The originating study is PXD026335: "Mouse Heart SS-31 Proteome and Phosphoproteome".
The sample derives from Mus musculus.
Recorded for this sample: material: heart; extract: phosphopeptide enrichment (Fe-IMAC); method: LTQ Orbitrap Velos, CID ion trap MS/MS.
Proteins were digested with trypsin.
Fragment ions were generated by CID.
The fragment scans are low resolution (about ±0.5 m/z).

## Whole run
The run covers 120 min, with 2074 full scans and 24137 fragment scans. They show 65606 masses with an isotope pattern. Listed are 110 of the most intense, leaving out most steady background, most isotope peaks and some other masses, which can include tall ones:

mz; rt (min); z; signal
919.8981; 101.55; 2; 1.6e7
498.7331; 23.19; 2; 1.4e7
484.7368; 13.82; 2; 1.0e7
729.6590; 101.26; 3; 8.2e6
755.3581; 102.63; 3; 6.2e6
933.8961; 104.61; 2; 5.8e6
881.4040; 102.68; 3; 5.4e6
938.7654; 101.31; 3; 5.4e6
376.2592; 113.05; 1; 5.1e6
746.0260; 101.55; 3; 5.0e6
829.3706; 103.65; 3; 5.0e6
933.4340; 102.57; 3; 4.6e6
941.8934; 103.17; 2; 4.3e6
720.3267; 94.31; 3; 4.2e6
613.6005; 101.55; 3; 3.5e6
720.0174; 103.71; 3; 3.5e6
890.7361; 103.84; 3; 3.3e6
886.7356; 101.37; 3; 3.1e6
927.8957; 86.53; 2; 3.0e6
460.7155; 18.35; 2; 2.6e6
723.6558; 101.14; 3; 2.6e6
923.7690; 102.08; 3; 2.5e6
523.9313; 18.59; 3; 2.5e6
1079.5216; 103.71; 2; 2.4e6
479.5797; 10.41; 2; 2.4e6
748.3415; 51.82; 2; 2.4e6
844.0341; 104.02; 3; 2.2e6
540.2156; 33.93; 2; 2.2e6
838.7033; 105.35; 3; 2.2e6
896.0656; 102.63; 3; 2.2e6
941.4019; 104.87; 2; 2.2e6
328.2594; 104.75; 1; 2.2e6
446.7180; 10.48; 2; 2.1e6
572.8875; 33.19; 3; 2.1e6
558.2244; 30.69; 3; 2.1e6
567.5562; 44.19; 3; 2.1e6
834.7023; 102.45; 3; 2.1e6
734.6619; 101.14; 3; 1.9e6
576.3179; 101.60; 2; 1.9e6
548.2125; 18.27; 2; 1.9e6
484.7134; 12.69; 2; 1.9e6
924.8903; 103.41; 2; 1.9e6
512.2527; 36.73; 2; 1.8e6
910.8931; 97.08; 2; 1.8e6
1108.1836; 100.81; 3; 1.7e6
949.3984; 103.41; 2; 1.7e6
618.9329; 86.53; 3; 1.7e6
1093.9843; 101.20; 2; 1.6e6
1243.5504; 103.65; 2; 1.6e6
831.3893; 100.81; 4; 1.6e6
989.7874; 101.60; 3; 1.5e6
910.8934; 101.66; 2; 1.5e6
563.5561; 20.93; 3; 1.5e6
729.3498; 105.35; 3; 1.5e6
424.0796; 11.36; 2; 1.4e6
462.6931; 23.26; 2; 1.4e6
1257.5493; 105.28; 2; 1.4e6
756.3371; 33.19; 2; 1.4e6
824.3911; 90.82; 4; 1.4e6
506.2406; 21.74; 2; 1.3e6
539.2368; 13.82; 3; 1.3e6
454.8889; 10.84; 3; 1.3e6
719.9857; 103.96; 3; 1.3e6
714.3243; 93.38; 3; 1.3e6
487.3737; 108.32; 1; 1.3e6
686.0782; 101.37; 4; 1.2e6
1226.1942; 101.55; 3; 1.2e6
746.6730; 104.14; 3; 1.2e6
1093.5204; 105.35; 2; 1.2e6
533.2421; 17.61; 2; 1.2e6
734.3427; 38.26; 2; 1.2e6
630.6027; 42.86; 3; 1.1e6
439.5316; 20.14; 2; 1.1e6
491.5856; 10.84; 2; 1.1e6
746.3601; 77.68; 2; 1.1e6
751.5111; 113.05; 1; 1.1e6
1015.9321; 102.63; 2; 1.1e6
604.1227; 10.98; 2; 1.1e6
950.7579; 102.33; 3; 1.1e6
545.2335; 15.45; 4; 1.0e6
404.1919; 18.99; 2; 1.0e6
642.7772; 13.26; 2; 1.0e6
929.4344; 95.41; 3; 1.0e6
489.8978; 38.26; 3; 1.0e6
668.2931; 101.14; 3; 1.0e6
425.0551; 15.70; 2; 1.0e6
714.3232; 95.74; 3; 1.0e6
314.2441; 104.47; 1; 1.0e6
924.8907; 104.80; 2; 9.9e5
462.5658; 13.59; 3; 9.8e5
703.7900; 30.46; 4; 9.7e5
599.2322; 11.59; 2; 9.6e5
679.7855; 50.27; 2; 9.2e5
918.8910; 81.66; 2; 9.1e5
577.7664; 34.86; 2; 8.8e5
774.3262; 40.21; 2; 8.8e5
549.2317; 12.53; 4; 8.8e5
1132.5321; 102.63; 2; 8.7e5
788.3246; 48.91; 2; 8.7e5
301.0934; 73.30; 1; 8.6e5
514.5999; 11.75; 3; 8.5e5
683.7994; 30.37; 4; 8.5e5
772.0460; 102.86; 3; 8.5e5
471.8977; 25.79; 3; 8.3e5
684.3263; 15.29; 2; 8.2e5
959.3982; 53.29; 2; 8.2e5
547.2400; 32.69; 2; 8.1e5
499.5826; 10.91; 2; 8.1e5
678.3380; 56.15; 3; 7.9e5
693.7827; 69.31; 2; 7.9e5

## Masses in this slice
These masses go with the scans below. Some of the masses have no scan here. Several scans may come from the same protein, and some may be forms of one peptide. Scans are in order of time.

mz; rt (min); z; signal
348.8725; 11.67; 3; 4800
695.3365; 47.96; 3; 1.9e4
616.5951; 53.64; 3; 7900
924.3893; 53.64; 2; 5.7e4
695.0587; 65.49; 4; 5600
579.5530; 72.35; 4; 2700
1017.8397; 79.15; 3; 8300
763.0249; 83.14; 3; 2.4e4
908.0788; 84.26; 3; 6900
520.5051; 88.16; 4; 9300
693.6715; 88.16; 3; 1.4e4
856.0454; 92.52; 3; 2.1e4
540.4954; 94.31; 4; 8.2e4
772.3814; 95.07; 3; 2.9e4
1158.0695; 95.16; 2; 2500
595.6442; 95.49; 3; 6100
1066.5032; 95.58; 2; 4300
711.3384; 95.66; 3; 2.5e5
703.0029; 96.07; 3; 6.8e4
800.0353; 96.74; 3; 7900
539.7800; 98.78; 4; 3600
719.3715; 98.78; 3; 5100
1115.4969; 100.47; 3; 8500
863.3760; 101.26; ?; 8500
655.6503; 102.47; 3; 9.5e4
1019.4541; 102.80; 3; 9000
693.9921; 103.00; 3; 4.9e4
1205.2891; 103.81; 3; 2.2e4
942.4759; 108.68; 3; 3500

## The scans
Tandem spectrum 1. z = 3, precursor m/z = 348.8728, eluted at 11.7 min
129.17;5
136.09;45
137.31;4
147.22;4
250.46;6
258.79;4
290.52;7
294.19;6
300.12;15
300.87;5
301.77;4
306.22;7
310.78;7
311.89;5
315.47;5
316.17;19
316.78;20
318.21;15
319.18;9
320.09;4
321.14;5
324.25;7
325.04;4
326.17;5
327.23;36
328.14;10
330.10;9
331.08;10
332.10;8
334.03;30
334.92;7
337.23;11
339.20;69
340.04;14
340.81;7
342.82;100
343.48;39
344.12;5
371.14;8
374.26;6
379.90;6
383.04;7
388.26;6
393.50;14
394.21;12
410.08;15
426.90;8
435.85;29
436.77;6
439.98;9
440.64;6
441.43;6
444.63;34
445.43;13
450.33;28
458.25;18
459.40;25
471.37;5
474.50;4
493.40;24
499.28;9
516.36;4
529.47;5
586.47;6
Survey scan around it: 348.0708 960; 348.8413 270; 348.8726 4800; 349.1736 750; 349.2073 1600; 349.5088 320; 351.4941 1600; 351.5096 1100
Candidate sequences:
* RTSLAGAGRR (confidence 0.99)
From: Myosin-binding protein C, cardiac-type (Mybpc3, Q3UIK0)
Explained peaks:
- y(2), 331.08
- y(3), 388.26
- y(4), 459.40
- y(5), 516.36
- y(8)^2, 394.21
- y(9)^2, 444.63
- b(4), 458.25
- y(3)-17, 371.14
- b(3)-18, 327.23
- b(9)^2 or y(9)-18^2, 435.85
- precursor-18^3, 342.82

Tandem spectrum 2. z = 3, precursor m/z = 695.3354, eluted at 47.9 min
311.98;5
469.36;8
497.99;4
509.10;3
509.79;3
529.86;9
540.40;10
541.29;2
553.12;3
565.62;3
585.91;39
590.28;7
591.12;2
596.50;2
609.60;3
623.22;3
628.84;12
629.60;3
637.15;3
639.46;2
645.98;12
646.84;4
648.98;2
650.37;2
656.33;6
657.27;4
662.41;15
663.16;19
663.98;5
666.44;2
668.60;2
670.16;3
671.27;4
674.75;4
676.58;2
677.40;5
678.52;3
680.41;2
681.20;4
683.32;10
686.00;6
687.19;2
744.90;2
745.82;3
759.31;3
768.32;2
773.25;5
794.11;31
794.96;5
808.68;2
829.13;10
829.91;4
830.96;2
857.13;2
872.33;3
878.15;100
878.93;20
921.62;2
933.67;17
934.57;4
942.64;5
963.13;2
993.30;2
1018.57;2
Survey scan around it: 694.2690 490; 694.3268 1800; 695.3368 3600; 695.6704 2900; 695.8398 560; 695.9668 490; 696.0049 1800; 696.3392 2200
Candidate sequences:
* VTEPAPPEKAES[Phospho]EVAPGAPK (confidence 0.99)
From: Myosin-binding protein C, cardiac-type (Mybpc3, Q3UIK0)
Explained peaks:
- y(5), 469.36
- y(6), 540.40
- y(8), 768.32
- y(15)^2, 794.11
- y(15)^3, 529.86
- y(17)^2, 878.15
- y(17)^3, 585.91
- y(18)^2, 942.64
- y(18)^3, 628.84
- y(19)^3, 662.41
- y(15)-98^2, 744.90
- y(18)-18^2, 933.67
- b(15)-98^2, 759.31
- y(17)-98^2 or y(16)^2, 829.13
- precursor-98^3, 663.16
- y(6) 13C, 541.29

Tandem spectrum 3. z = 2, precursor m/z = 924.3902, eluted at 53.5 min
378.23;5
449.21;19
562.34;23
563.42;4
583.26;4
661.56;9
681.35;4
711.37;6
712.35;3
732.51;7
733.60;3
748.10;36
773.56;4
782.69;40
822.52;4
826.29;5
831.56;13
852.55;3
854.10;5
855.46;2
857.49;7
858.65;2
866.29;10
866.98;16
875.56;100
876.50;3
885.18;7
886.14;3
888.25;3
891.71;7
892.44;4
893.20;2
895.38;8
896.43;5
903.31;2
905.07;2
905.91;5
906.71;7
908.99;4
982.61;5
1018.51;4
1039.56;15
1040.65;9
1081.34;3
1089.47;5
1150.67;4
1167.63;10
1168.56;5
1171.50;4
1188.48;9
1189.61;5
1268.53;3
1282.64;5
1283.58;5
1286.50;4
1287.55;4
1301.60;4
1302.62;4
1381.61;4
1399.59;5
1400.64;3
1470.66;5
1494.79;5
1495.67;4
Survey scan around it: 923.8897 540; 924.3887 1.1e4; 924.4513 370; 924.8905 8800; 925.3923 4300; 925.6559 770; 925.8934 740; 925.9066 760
Candidate sequences:
* DAS[Phospho]PDDQGSYAVIAGSSK (confidence 0.99)
From: Myosin-binding protein C, cardiac-type (Mybpc3, Q3UIK0)
Explained peaks:
- y(4), 378.23
- y(5), 449.21
- y(6), 562.34
- y(7), 661.56
- y(8), 732.51
- y(10), 982.61
- y(11), 1039.56
- y(12), 1167.63
- y(13), 1282.64
- y(15), 1494.79
- y(15)^2, 748.10
- y(16)^2, 831.56
- y(17)^2, 866.98
- b(8), 866.29
- b(12), 1286.50
- b(13), 1399.59
- b(14), 1470.66
- y(12)-17, 1150.67
- y(16)-98^2, 782.69
- b(6)-98, 583.26
- b(7)-98, 711.37
- b(9)-98, 855.46
- b(10)-98, 1018.51
- b(11)-98, 1089.47
- b(12)-98, 1188.48
- b(12)-18, 1268.53
- b(13)-98, 1301.60
- b(13)-18, 1381.61
- precursor-98^2, 875.56
- y(6) 13C, 563.42
- b(7)-98 13C, 712.35
- y(8) 13C, 733.60
- y(11) 13C, 1040.65
- y(12) 13C, 1168.56
- b(12)-98 13C, 1189.61
- b(12) 13C, 1287.55
- b(13)-98 13C, 1302.62
- b(13) 13C, 1400.64
- y(15) 13C, 1495.67

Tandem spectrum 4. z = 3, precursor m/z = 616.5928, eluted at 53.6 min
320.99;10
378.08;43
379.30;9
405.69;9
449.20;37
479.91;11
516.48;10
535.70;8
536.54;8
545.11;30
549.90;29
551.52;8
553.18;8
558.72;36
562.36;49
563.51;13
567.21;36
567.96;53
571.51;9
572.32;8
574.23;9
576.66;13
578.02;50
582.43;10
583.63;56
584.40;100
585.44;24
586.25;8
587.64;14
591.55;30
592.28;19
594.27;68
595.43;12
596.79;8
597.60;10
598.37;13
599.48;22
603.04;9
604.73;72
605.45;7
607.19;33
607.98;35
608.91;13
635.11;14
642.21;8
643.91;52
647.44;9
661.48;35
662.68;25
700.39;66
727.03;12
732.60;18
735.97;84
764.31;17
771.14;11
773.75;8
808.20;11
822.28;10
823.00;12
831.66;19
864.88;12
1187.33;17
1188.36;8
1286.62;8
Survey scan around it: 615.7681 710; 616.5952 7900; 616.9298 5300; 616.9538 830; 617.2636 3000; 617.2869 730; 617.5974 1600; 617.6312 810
Same neutral mass as scan 3, in a different charge state and at about the same time. Recurring here: that scan's b(12), y(4), y(5), y(6), y(7), y(8) and y(16)^2.
Candidate sequences:
* DAS[Phospho]PDDQGSYAVIAGSSK (confidence 0.98)
From: Myosin-binding protein C, cardiac-type (Mybpc3, Q3UIK0)
Explained peaks:
- y(3), 320.99
- y(4), 378.08
- y(5), 449.20
- y(6), 562.36
- y(7), 661.48
- y(8), 732.60
- y(13)^2, 642.21
- y(16)^2, 831.66
- b(10)^2, 558.72
- b(11), 1187.33
- b(11)^2, 594.27
- b(12), 1286.62
- b(12)^2, 643.91
- b(13)^2, 700.39
- b(14)^2, 735.97
- b(15)^2, 764.31
- b(16)^2, 808.20
- b(10)-18^2, 549.90
- b(14)-18^2, 727.03
- y(6) 13C, 563.51

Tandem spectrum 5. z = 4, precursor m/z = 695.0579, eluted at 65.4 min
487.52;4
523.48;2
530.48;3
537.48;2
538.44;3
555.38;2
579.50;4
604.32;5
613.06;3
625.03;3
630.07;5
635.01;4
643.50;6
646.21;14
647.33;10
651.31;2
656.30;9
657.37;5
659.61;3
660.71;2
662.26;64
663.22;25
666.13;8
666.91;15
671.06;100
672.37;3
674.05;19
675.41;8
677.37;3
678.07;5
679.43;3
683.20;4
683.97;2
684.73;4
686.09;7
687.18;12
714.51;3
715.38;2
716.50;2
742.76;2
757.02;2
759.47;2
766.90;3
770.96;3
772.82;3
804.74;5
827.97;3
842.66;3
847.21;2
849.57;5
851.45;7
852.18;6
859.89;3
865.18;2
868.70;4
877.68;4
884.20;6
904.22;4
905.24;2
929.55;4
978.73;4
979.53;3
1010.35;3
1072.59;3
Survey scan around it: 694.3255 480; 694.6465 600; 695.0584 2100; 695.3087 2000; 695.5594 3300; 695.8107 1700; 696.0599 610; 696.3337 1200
Candidate sequences:
* KAS[Phospho]TGPHPDAPEDAGADEEWVFDKK (confidence 0.65)
* KAST[Phospho]GPHPDAPEDAGADEEWVFDKK (confidence 0.30)
These differ only in where the modification sits.
From: Myosin-binding protein C, cardiac-type (Mybpc3, Q3UIK0)
Explained peaks for the leading candidate:
- y(11)^2, 662.26
- y(18)^3, 674.05
- b(7), 759.47
- b(13)-98^2, 643.50
- b(19)-98^2, 929.55
- precursor-98^4, 671.06

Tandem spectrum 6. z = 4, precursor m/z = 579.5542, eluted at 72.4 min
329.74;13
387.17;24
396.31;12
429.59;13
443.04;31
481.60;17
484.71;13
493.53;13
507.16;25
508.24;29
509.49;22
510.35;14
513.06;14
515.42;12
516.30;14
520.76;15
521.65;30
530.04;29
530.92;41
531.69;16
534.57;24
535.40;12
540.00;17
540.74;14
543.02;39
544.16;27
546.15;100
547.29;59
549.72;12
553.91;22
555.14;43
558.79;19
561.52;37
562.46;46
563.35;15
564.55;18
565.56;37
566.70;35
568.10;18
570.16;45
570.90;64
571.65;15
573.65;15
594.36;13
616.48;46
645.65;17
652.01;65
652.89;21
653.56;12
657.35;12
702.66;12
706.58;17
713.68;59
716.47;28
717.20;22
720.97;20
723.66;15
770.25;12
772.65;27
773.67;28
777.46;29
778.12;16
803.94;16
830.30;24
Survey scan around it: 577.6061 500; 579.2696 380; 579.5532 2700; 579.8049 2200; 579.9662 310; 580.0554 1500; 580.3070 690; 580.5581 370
Candidate sequences:
* [Formyl]-KHHLIINEATLEDAGHYAVR (confidence 0.35)
From: Myosin-binding protein C, cardiac-type (Mybpc3, Q3UIK0), if the peptide is right
Explained peaks:
- y(4), 508.24
- y(10)^2, 565.56
- y(11)^2, 616.48
- y(12)^2, 652.01
- y(13)^2, 716.47
- b(5), 657.35
- b(7)^2, 443.04
- b(9)^2, 543.02

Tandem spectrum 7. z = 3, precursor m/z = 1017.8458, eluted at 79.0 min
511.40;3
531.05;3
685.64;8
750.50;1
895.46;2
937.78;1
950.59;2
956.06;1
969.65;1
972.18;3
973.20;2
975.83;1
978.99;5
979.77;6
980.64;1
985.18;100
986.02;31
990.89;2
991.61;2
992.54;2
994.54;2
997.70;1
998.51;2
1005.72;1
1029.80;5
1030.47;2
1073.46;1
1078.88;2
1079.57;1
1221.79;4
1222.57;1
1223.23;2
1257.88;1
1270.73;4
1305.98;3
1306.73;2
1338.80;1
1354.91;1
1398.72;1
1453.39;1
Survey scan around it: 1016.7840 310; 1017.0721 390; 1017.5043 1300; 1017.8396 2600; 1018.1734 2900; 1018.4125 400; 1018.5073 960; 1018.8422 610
Candidate sequences:
* RGPARPSLPGAPPDEVYLS[Phospho]DSPAEPAPVK as its M+1 isotope (confidence 0.25)
* RGPARPSLPGAPPDEVYLSDS[Phospho]PAEPAPVK as its M+1 isotope (confidence 0.15)
These differ only in where the modification sits.
From: Synaptopodin 2-like protein (Synpo2l, Q8BWB1), if the peptide is right
Explained peaks for the leading candidate:
- y(5), 511.40
- y(9), 895.46
- b(11)^2, 531.05
- b(14)^2, 685.64
- b(20)^2, 1078.88
- y(10)-18, 992.54
- y(11)-98, 1079.57
- b(19)-98^2, 972.18
- b(20)-98^2, 1029.80
- b(24)-98^2, 1221.79
- b(26)-98^2, 1305.98
- precursor-98^3, 985.18

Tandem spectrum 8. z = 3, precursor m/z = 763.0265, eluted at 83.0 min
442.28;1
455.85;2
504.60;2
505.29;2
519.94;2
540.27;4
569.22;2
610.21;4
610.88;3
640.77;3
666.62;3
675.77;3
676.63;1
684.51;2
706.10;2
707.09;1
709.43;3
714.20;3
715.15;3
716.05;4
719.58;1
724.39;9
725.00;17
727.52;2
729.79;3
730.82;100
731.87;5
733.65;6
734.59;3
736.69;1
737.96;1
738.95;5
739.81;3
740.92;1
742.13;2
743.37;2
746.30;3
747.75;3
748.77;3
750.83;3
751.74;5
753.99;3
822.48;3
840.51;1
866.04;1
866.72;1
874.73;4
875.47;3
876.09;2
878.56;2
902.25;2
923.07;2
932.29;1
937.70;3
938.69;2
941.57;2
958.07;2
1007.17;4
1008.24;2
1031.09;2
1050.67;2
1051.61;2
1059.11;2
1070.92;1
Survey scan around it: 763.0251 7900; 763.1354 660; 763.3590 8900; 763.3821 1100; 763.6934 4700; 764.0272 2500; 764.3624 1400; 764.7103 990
Candidate sequences:
* RTS[Phospho]DSHEDAGTLDFSSLLKK (confidence 0.40)
* RTSDS[Phospho]HEDAGTLDFSSLLKK (confidence 0.35)
* RT[Phospho]SDSHEDAGTLDFSSLLKK (confidence 0.25)
These differ only in where the modification sits.
From: Myosin-binding protein C, cardiac-type (Mybpc3, Q3UIK0)
Explained peaks for the leading candidate:
- y(8), 937.70
- y(9), 1050.67
- y(16)^2, 874.73
- b(7)-18, 875.47
- b(13)-18^2, 724.39
- b(18)-98^2, 958.07
- precursor-98^3, 730.82
- y(8) 13C, 938.69
- y(9) 13C, 1051.61

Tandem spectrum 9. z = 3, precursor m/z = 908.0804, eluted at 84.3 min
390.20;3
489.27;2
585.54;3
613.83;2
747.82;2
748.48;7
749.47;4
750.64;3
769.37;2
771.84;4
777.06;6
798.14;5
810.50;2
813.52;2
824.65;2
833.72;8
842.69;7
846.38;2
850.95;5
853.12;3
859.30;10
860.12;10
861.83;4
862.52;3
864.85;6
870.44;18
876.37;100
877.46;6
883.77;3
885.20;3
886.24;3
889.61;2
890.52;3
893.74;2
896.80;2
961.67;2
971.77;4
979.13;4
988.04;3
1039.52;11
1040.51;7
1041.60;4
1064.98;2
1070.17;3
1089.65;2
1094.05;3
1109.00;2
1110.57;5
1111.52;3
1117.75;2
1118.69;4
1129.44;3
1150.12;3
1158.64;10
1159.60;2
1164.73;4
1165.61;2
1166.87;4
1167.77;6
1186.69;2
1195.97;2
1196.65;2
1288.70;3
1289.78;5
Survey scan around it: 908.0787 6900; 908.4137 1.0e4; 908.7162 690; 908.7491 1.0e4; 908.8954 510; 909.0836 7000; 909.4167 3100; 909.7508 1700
Candidate sequences:
* RTLTIS[Phospho]QC[Carbamidomethyl]SLADDAAYQC[Carbamidomethyl]VVGGEK (confidence 0.45)
* RTLTISQC[Carbamidomethyl]S[Phospho]LADDAAYQC[Carbamidomethyl]VVGGEK (confidence 0.25)
* RTLT[Phospho]ISQC[Carbamidomethyl]SLADDAAYQC[Carbamidomethyl]VVGGEK (confidence 0.10)
* RT[Phospho]LTISQC[Carbamidomethyl]SLADDAAYQC[Carbamidomethyl]VVGGEK (confidence 0.05)
These differ only in where the modification sits.
From: Myosin-binding protein C, cardiac-type (Mybpc3, Q3UIK0)
Explained peaks for the leading candidate:
- y(4), 390.20
- y(5), 489.27
- y(7), 748.48
- y(8), 876.37
- y(9), 1039.52
- y(10), 1110.57
- b(5), 585.54
- b(17)^2, 988.04
- b(23)^2, 1288.70
- y(8)-17, 859.30
- y(7) 13C, 749.47
- y(8) 13C, 877.46
- y(10) 13C, 1111.52

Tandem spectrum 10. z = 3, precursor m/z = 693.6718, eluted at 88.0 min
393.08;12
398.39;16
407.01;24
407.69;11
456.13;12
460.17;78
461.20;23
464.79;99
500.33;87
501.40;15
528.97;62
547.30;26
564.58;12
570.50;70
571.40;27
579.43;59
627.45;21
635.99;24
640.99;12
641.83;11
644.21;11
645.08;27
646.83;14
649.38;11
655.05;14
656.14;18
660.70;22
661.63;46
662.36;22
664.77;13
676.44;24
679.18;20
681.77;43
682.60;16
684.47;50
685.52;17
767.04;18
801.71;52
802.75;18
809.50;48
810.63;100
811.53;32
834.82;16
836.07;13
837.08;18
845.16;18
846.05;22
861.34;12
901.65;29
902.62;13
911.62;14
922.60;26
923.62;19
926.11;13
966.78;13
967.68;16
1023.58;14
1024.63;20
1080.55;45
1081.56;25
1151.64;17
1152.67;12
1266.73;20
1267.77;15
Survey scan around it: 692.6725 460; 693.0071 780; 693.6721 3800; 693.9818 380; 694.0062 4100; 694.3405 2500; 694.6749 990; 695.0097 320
Candidate sequences:
* RTSDSHEDAGTLDFSSLLK (confidence 0.98)
From: Myosin-binding protein C, cardiac-type (Mybpc3, Q3UIK0)
Explained peaks:
- y(7), 809.50
- y(8), 922.60
- y(9), 1023.58
- y(10), 1080.55
- y(11), 1151.64
- y(12), 1266.73
- y(17)^2, 911.62
- b(8)^2, 464.79
- b(9)^2, 500.33
- b(10)^2, 528.97
- b(11)^2, 579.43
- b(12)^2, 635.99
- y(6)-18, 676.44
- b(11)-18^2, 570.50
- y(4) or b(4), 460.17
- y(5) or b(5), 547.30
- b(6) or b(13)-18^2, 684.47
- y(14)^2 or b(14)^2, 767.04
- y(15)^2 or b(15)^2, 810.63
- y(8) 13C, 923.62
- y(10) 13C, 1081.56
- y(11) 13C, 1152.67
- y(12) 13C, 1267.77

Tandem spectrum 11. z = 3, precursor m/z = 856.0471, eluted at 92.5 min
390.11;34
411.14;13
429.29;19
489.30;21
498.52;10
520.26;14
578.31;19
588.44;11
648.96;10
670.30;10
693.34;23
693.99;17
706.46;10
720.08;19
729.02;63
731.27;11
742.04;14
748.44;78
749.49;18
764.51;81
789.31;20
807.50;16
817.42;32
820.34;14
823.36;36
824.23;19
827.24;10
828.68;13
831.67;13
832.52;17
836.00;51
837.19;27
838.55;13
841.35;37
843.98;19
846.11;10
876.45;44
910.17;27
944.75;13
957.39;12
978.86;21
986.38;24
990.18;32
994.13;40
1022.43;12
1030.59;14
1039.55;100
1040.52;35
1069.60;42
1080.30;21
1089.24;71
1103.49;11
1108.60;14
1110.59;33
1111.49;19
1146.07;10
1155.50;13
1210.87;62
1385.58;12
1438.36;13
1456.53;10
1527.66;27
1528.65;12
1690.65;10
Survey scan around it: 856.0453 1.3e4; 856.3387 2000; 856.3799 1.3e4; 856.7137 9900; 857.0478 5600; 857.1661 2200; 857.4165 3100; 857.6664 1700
Candidate sequences:
* TLTISQC[Carbamidomethyl]S[Phospho]LADDAAYQC[Carbamidomethyl]VVGGEK (confidence 0.85)
* TLTIS[Phospho]QC[Carbamidomethyl]SLADDAAYQC[Carbamidomethyl]VVGGEK (confidence 0.10)
These differ only in where the modification sits.
From: Myosin-binding protein C, cardiac-type (Mybpc3, Q3UIK0)
Explained peaks for the leading candidate:
- y(4), 390.11
- y(5), 489.30
- y(6), 588.44
- y(7), 748.44
- y(8), 876.45
- y(9), 1039.55
- y(9)^2, 520.26
- y(10), 1110.59
- y(12)^2, 648.96
- y(13)^2, 706.46
- y(14)^2, 742.04
- y(19)^2, 1069.60
- b(4), 429.29
- b(10), 1155.50
- b(10)^2, 578.31
- b(12), 1385.58
- b(12)^2, 693.34
- b(13), 1456.53
- b(13)^2, 729.02
- b(14), 1527.66
- b(14)^2, 764.51
- b(15), 1690.65
- b(15)^2, 846.11
- b(16)^2, 910.17
- b(17)^2, 990.18
- b(19)^2, 1089.24
- b(21)^2, 1146.07
- b(22)^2, 1210.87
- y(9)-17, 1022.43
- b(13)-18^2, 720.08
- b(18)-18^2, 1030.59
- b(20)-18^2, 1108.60
- precursor-98^3, 823.36
- y(7) 13C, 749.49
- y(9) 13C, 1040.52
- y(10) 13C, 1111.49
- b(14) 13C, 1528.65

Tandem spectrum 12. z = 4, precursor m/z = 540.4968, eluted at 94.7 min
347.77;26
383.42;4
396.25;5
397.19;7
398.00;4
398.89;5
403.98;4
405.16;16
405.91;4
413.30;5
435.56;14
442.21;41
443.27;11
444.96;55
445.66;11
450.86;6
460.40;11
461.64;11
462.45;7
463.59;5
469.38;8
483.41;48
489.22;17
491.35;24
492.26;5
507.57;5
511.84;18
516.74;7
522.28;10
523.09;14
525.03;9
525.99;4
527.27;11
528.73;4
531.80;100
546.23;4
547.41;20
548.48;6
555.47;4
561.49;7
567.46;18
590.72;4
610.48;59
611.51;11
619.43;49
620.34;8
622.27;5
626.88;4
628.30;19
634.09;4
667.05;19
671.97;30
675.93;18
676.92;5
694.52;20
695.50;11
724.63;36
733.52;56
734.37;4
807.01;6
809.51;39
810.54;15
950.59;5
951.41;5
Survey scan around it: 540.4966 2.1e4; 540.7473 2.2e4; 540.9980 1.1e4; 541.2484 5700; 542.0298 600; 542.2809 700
Candidate sequences:
* RTS[Phospho]DSHEDAGTLDFSSLLK (confidence 0.35)
* RTSDSHEDAGT[Phospho]LDFSSLLK (confidence 0.30)
* RTSDS[Phospho]HEDAGTLDFSSLLK (confidence 0.20)
* RT[Phospho]SDSHEDAGTLDFSSLLK (confidence 0.15)
These differ only in where the modification sits.
From: Myosin-binding protein C, cardiac-type (Mybpc3, Q3UIK0)
Explained peaks for the leading candidate:
- y(4), 460.40
- y(5), 547.41
- y(6), 694.52
- y(6)^2, 347.77
- y(7), 809.51
- b(11)^2, 619.43
- b(12)^2, 675.93
- b(13)^2, 733.52
- b(14)^2, 807.01
- b(17)^2, 950.59
- b(18)^3, 671.97
- b(4)-98, 442.21
- b(4)-18, 522.28
- b(9)-98^2, 491.35
- b(11)-18^2, 610.48
- b(12)-98^2, 626.88
- b(12)-18^2, 667.05
- a(3), 397.19
- b(15)^3 or y(11)-18^2, 567.46
- b(4)-98 13C, 443.27
- y(5) 13C, 548.48
- y(6) 13C, 695.50

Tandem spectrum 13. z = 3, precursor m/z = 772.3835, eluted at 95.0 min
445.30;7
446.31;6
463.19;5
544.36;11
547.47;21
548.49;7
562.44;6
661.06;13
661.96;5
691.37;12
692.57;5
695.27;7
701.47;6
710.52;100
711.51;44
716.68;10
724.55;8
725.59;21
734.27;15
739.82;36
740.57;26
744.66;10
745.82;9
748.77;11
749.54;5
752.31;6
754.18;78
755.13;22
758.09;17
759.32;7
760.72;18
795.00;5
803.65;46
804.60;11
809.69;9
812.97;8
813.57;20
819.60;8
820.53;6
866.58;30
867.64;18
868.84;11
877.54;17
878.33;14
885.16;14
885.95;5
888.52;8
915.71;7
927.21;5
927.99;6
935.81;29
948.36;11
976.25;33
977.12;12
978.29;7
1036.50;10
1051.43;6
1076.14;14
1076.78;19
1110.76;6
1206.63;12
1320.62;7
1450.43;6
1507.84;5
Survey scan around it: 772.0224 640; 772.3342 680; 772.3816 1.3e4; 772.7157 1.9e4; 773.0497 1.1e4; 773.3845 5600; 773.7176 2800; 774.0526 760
Candidate sequences:
* [Formyl]-SVFTVEGAEKEDEGVYTVTVK (confidence 0.85)
From: Myosin-binding protein C, cardiac-type (Mybpc3, Q3UIK0)
Explained peaks:
- y(5), 547.47
- y(6), 710.52
- y(7), 809.69
- y(8), 866.58
- y(10), 1110.76
- y(13)^2, 748.77
- y(15)^2, 812.97
- y(16)^2, 877.54
- y(20)^3, 734.27
- b(4), 463.19
- b(5), 562.44
- b(6), 691.37
- b(8), 819.60
- b(9), 948.36
- b(12), 1320.62
- b(12)^2, 661.06
- b(13)^2, 725.59
- b(14)^2, 754.18
- b(15)^2, 803.65
- b(16)^2, 885.16
- b(17)^2, 935.81
- b(4)-18, 445.30
- b(5)-18, 544.36
- b(18)-18^2, 976.25
- b(20)-18^2, 1076.14
- y(5) 13C, 548.49
- y(6) 13C, 711.51
- y(8) 13C, 867.64

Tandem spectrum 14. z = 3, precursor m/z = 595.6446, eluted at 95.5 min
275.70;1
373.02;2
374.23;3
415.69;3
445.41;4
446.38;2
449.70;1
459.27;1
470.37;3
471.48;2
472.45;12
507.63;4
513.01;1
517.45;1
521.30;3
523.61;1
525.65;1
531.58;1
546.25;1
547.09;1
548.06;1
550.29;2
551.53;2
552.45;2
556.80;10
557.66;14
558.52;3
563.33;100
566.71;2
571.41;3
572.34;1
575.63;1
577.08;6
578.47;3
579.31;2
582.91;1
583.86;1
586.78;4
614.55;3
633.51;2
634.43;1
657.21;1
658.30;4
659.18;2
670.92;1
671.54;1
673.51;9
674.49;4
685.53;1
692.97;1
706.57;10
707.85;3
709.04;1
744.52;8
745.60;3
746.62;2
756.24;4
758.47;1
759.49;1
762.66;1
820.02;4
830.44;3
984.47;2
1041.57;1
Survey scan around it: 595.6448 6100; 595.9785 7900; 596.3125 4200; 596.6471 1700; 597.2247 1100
Candidate sequences:
* KLEVYQS[Phospho]IADLAVGAK (confidence 0.98)
From: Myosin-binding protein C, cardiac-type (Mybpc3, Q3UIK0)
Explained peaks:
- y(4), 374.23
- y(5), 445.41
- y(7), 673.51
- y(8), 744.52
- y(11)^2, 577.08
- y(13)^2, 707.85
- b(4), 470.37
- b(8)^2, 521.30
- b(9)^2, 556.80
- b(10)^2, 614.55
- b(12)^2, 706.57
- b(13)^2, 756.24
- b(7)-98, 830.44
- b(7)-98^2, 415.69
- b(8)-98^2, 472.45
- precursor-98^3, 563.33
- y(5) 13C, 446.38
- y(7) 13C, 674.49
- y(8) 13C, 745.60

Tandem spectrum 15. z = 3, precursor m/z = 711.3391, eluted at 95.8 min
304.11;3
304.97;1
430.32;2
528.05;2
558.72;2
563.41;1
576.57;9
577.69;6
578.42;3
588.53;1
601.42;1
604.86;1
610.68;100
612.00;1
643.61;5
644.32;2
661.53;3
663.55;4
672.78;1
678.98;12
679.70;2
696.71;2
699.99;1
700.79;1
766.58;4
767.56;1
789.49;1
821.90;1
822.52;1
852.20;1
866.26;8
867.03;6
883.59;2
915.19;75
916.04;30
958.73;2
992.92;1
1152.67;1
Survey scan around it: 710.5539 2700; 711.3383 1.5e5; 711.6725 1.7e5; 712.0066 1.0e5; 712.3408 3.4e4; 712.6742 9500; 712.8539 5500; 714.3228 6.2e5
Candidate sequences:
* FGVPAEGRS[Phospho]PPPFPGEPWK (confidence 0.99)
From: Heat shock protein beta-8 (Hspb8, Q9JK92)
Explained peaks:
- y(10)^2, 576.57
- y(13)^2, 766.58
- y(16)^2, 915.19
- y(17)^3, 643.61
- b(3), 304.11
- b(13)-98^2, 661.53
- y(16)^3 or y(11)-98^2, 610.68
- y(15)^2 or y(16)-98^2, 866.26
- precursor-98^3, 678.98

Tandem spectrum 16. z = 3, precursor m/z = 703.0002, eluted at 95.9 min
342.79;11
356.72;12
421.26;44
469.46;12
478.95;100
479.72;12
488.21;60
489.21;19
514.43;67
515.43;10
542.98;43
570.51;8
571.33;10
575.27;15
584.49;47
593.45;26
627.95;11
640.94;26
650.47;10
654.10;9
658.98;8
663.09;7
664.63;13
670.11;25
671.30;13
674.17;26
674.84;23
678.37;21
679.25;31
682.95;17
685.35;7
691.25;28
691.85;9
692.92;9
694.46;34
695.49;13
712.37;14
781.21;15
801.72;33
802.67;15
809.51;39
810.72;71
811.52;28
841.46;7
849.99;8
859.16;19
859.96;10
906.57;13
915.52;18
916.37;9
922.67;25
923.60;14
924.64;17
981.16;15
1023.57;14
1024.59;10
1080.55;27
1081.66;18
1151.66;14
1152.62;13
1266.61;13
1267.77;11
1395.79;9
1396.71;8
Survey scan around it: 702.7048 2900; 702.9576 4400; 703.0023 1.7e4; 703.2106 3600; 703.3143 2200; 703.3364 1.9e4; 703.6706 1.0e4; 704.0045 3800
Against scan 10, the neutral mass is about 27.99 Da heavier. Shared peaks include that scan's y(7), y(8), y(9), y(10), y(11) and y(12). Moved by the same mass, divided by the ion's charge: scan 10's b(8)^2 to 478.95, b(9)^2 to 514.43, b(10)^2 to 542.98, b(11)^2 to 593.45.
Candidate sequences:
* [Formyl]-RTSDSHEDAGTLDFSSLLK (confidence 0.85)
From: Myosin-binding protein C, cardiac-type (Mybpc3, Q3UIK0)
Explained peaks:
- y(6), 694.46
- y(7), 809.51
- y(8), 922.67
- y(9), 1023.57
- y(10), 1080.55
- y(11), 1151.66
- y(12), 1266.61
- y(13), 1395.79
- y(15)^2, 810.72
- b(4), 488.21
- b(5), 575.27
- b(6), 712.37
- b(6)^2, 356.72
- b(7), 841.46
- b(7)^2, 421.26
- b(8)^2, 478.95
- b(9)^2, 514.43
- b(10)^2, 542.98
- b(11)^2, 593.45
- b(14)^2, 781.21
- b(17)^2, 924.64
- b(18)^2, 981.16
- b(11)-18^2, 584.49
- b(12)-18^2, 640.94
- b(17)-18^2, 915.52
- b(4) 13C, 489.21
- y(6) 13C, 695.49
- y(8) 13C, 923.60
- y(9) 13C, 1024.59
- y(10) 13C, 1081.66
- y(12) 13C, 1267.77
- y(13) 13C, 1396.71

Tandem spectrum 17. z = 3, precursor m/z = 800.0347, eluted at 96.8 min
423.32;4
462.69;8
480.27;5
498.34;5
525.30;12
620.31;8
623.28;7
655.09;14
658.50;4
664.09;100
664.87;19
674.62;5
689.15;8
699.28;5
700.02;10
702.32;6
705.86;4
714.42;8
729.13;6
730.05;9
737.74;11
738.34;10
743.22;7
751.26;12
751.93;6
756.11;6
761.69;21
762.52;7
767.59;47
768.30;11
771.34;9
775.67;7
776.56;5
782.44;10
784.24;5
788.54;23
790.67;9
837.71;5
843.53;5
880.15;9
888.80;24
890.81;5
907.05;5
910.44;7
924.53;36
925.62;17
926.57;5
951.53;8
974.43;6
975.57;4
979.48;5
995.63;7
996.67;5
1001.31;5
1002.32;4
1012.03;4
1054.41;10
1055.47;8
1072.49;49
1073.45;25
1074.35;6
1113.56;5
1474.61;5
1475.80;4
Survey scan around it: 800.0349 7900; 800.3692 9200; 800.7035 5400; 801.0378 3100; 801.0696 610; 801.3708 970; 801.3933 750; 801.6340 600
Candidate sequences:
* [Acetyl]-AGRES[Phospho]PPPSAPSM[Oxidation]APISFGFTR (confidence 0.90)
From: G-patch domain and KOW motifs-containing protein (Gpkow, Q56A08)
Explained peaks:
- y(3), 423.32
- y(4), 480.27
- y(6), 714.42
- y(8), 924.53
- y(9), 995.63
- y(9)^2, 498.34
- y(12)^2, 664.09
- y(17)^2, 888.80
- b(5), 623.28
- b(9), 1001.31
- b(10), 1072.49
- b(14), 1474.61
- y(12)-18^2, 655.09
- y(15)-18^2, 782.44
- b(5)-98, 525.30
- b(10)-98, 974.43
- b(10)-18, 1054.41
- b(14)-98^2, 689.15
- b(17)-98^2, 837.71
- precursor-98^3, 767.59
- y(8) 13C, 925.62
- b(10)-98 13C, 975.57
- y(9) 13C, 996.67
- b(9) 13C, 1002.32
- b(10) 13C, 1073.45
- b(14) 13C, 1475.80

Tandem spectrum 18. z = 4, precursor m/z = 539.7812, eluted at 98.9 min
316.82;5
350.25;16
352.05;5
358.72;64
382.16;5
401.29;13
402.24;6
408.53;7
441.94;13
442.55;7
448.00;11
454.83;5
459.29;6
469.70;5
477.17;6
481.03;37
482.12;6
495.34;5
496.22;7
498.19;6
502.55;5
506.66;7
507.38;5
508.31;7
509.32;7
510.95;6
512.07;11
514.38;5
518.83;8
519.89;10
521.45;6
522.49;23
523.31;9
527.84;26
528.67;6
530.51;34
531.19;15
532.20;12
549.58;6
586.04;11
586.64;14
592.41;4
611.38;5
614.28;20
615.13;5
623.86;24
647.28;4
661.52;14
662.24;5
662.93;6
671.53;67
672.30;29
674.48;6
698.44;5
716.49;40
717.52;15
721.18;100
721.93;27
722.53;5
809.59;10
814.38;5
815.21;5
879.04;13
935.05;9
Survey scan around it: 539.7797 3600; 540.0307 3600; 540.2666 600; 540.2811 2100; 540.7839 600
Candidate sequences:
* RDSKLEAPAEEDVWEILR (confidence 0.90)
From: Myosin-binding protein C, cardiac-type (Mybpc3, Q3UIK0)
Explained peaks:
- y(3), 401.29
- y(4), 530.51
- y(5), 716.49
- y(5)^2, 358.72
- b(11)^2, 614.28
- b(12)^2, 671.53
- b(13)^2, 721.18
- b(13)^3, 481.03
- b(16)^2, 935.05
- b(16)^3, 623.86
- y(5)-18, 698.44
- y(9)-18^2 or b(15)^3, 586.04
- b(17)^3 or y(17)-18^3, 661.52
- y(5) 13C, 717.52

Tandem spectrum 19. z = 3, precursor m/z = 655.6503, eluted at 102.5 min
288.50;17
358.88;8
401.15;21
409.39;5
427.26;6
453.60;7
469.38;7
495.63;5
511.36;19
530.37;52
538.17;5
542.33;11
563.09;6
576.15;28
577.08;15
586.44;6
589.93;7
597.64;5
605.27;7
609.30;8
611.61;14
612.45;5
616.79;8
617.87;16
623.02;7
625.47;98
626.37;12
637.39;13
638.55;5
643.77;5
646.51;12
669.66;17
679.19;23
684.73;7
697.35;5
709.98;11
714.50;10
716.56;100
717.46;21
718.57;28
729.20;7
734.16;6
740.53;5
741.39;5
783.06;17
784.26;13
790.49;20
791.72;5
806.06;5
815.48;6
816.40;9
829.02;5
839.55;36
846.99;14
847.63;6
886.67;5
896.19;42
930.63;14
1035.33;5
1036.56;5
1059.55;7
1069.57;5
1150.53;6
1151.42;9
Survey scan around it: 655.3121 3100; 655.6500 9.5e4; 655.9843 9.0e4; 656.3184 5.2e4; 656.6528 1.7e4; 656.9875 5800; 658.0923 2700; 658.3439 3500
Compared with scan 18, the neutral mass is about 191.17 Da lighter. The peaks in common include scan 18's y(3), y(5) and y(5)^2. Shifted by that mass, divided by the ion's charge: that scan's b(12)^2 to 576.15 (b(10)^2 here), b(13)^2 to 625.47 (b(11)^2 here), b(16)^2 to 839.55 (b(14)^2 here).
Candidate sequences:
* S[Phospho]KLEAPAEEDVWEILR (confidence 0.99)
From: Myosin-binding protein C, cardiac-type (Mybpc3, Q3UIK0)
Explained peaks:
- y(2), 288.50
- y(3), 401.15
- y(5), 716.56
- y(5)^2, 358.88
- y(6), 815.48
- y(7), 930.63
- y(8), 1059.55
- y(11)^2, 679.19
- y(12)^2, 714.50
- b(3), 409.39
- b(5), 609.30
- b(10), 1150.53
- b(10)^2, 576.15
- b(11)^2, 625.47
- b(12)^2, 718.57
- b(13)^2, 783.06
- b(14)^2, 839.55
- b(15)^2, 896.19
- b(5)-98, 511.36
- b(9)-98^2, 469.38
- b(12)-98^2, 669.66
- b(13)-98^2, 734.16
- b(14)-98^2, 790.49
- b(15)-98^2, 846.99
- y(4) or y(8)^2, 530.37
- y(5) 13C, 717.46

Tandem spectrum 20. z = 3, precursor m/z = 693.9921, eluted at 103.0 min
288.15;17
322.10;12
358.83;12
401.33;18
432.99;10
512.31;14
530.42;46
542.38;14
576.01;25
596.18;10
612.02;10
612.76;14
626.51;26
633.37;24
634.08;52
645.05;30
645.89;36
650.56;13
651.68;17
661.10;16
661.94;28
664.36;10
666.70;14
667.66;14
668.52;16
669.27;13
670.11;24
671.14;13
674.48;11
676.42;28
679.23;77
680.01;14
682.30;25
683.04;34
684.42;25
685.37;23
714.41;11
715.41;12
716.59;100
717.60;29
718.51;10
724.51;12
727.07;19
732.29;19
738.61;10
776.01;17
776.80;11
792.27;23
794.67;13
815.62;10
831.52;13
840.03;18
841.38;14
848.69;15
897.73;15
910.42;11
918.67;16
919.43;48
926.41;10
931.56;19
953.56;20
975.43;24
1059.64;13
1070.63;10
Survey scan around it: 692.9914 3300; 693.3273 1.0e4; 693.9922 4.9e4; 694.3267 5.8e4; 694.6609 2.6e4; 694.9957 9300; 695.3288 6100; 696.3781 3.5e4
Relative to scan 19, this peptide measures about 115.03 Da heavier. Recurring here: that scan's y(2), y(3), y(5), y(6), y(8), y(11)^2 and y(12)^2. Shifted by that mass, divided by the ion's charge: that scan's b(5) to 724.51 (b(6) here), b(10)^2 to 633.37 (b(11)^2 here), b(11)^2 to 683.04 (b(12)^2 here), b(12)^2 to 776.01 (b(13)^2 here), b(15)^2 to 953.56 (b(16)^2 here).
Candidate sequences:
* DS[Phospho]KLEAPAEEDVWEILR (confidence 0.99)
From: Myosin-binding protein C, cardiac-type (Mybpc3, Q3UIK0)
Explained peaks:
- y(2), 288.15
- y(3), 401.33
- y(4), 530.42
- y(5), 716.59
- y(6), 815.62
- y(8), 1059.64
- y(11)^2, 679.23
- y(12)^2, 714.41
- b(6), 724.51
- b(10)^2, 576.01
- b(11)^2, 633.37
- b(12)^2, 683.04
- b(13)^2, 776.01
- b(16)^2, 953.56
- b(12)-98^2, 634.08
- b(13)-98^2, 727.07
- y(5) 13C, 717.60

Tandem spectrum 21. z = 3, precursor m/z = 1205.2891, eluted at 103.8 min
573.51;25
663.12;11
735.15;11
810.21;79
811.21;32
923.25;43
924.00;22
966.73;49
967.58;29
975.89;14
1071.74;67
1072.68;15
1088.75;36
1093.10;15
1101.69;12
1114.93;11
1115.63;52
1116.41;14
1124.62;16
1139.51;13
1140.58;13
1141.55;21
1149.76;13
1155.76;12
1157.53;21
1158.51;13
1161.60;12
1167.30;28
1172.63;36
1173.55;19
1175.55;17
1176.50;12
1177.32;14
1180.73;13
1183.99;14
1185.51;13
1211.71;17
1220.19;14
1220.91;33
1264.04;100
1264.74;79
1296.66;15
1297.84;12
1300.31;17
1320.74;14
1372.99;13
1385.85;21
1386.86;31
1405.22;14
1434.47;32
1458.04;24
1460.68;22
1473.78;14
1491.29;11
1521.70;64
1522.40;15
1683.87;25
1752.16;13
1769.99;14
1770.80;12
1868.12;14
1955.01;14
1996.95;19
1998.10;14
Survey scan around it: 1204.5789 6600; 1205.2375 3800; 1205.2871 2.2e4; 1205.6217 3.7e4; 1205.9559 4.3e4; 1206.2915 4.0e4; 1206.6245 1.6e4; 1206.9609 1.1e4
Candidate sequences:
* SPS[Phospho]PGELQVLSPLSPLSPEPPGAPVSQALQPTSLR (confidence 0.45)
* S[Phospho]PSPGELQVLSPLSPLSPEPPGAPVSQALQPTSLR (confidence 0.45)
These differ only in where the modification sits.
From: Synaptopodin 2-like protein (Synpo2l, Q8BWB1)
Explained peaks for the leading candidate:
- y(5), 573.51
- y(12), 1296.66
- y(16)^2, 810.21
- y(18)^2, 923.25
- y(19)^2, 966.73
- y(21)^2, 1071.74
- y(24)^2, 1220.19
- y(25)^2, 1264.04
- b(10), 1088.75
- b(11), 1175.55
- b(13), 1385.85
- b(17), 1769.99
- b(30)^2, 1521.70
- b(11)-18, 1157.53
- precursor-98^3, 1172.63
- b(11)-18 13C, 1158.51
- b(11) 13C, 1176.50
- y(12) 13C, 1297.84
- b(17) 13C, 1770.80

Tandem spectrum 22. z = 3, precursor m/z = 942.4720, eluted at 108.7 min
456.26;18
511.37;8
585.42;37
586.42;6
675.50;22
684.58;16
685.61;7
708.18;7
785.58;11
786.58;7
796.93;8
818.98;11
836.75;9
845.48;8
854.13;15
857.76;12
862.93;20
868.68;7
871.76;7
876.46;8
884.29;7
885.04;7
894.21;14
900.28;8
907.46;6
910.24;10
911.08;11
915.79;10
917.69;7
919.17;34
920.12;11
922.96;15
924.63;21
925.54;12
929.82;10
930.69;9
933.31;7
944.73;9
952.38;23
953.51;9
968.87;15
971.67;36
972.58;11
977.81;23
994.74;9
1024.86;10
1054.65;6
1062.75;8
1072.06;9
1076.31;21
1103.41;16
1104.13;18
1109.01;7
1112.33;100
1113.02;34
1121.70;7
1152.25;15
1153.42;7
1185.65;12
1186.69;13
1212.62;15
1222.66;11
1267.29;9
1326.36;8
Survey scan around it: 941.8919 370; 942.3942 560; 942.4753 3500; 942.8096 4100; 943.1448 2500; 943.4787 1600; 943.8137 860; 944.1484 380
Candidate sequences:
* [Formyl]-VFQSNANYAENFIQSIVSTVEPALR (confidence 0.40)
From: Phosphoglucomutase-1 (Pgm1, Q9D0F9), if the peptide is right
Explained peaks:
- y(4), 456.26
- y(5), 585.42
- y(6), 684.58
- y(7), 785.58
- y(9), 971.67
- y(19)^2, 1076.31
- b(6), 675.50
- b(8), 952.38
- b(15)^2, 871.76
- b(17)^2, 977.81
- b(21)^2, 1185.65
- b(24)^2, 1326.36
- b(14)-18^2, 818.98
- b(16)-18^2, 919.17
- b(19)-18^2, 1062.75
- y(6) 13C, 685.61
- b(8) 13C, 953.51
- y(9) 13C, 972.58

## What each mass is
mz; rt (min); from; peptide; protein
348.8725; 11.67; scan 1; RTSLAGAGRR; Mybpc3
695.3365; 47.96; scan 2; VTEPAPPEKAES[Phospho]EVAPGAPK; Mybpc3
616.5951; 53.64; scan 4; DAS[Phospho]PDDQGSYAVIAGSSK; Mybpc3
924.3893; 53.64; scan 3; DAS[Phospho]PDDQGSYAVIAGSSK; Mybpc3
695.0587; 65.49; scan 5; KAS[Phospho]TGPHPDAPEDAGADEEWVFDKK (site uncertain); Mybpc3
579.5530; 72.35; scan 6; [Formyl]-KHHLIINEATLEDAGHYAVR (only a guess); Mybpc3, if the peptide is right
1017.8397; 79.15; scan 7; RGPARPSLPGAPPDEVYLS[Phospho]DSPAEPAPVK as its M+1 isotope (only a guess); Synpo2l, if the peptide is right
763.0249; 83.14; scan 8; RTS[Phospho]DSHEDAGTLDFSSLLKK (site uncertain); Mybpc3
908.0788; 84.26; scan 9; RTLTIS[Phospho]QC[Carbamidomethyl]SLADDAAYQC[Carbamidomethyl]VVGGEK (site uncertain); Mybpc3
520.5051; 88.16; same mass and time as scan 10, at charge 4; RTSDSHEDAGTLDFSSLLK; Mybpc3
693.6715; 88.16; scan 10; RTSDSHEDAGTLDFSSLLK; Mybpc3
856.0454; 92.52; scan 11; TLTISQC[Carbamidomethyl]S[Phospho]LADDAAYQC[Carbamidomethyl]VVGGEK (site uncertain); Mybpc3
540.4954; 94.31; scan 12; RTS[Phospho]DSHEDAGTLDFSSLLK (site uncertain); Mybpc3
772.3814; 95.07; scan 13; [Formyl]-SVFTVEGAEKEDEGVYTVTVK; Mybpc3
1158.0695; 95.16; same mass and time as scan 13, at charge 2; [Formyl]-SVFTVEGAEKEDEGVYTVTVK; Mybpc3
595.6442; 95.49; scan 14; KLEVYQS[Phospho]IADLAVGAK; Mybpc3
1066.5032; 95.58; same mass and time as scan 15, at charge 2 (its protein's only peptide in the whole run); FGVPAEGRS[Phospho]PPPFPGEPWK; Hspb8 (rests on one peptide)
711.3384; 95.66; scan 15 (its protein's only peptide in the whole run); FGVPAEGRS[Phospho]PPPFPGEPWK; Hspb8 (rests on one peptide)
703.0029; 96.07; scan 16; [Formyl]-RTSDSHEDAGTLDFSSLLK; Mybpc3
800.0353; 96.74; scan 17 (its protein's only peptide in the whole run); [Acetyl]-AGRES[Phospho]PPPSAPSM[Oxidation]APISFGFTR; Gpkow (rests on one peptide)
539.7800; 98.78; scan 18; RDSKLEAPAEEDVWEILR; Mybpc3
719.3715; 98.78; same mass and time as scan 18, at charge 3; RDSKLEAPAEEDVWEILR; Mybpc3
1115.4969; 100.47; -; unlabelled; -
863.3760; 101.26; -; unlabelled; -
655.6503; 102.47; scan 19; S[Phospho]KLEAPAEEDVWEILR; Mybpc3
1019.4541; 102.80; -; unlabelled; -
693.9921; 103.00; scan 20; DS[Phospho]KLEAPAEEDVWEILR; Mybpc3
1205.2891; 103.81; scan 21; SPS[Phospho]PGELQVLSPLSPLSPEPPGAPVSQALQPTSLR (site uncertain); Synpo2l
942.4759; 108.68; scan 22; [Formyl]-VFQSNANYAENFIQSIVSTVEPALR (only a guess); Pgm1, if the peptide is right

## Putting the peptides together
- Scans 1, 2, 3, 4, 5, 8, 9, 10, 11, 12, 13, 14, 16, 18, 19 and 20: 13 peptides of Myosin-binding protein C, cardiac-type (Mybpc3, Q3UIK0). These scans cover residues 78-95, 102-121, 279-307, 313-330, 423-446, 548-563, 696-720 and 738-758 of its 1278 residues. Scan 6 may belong here too.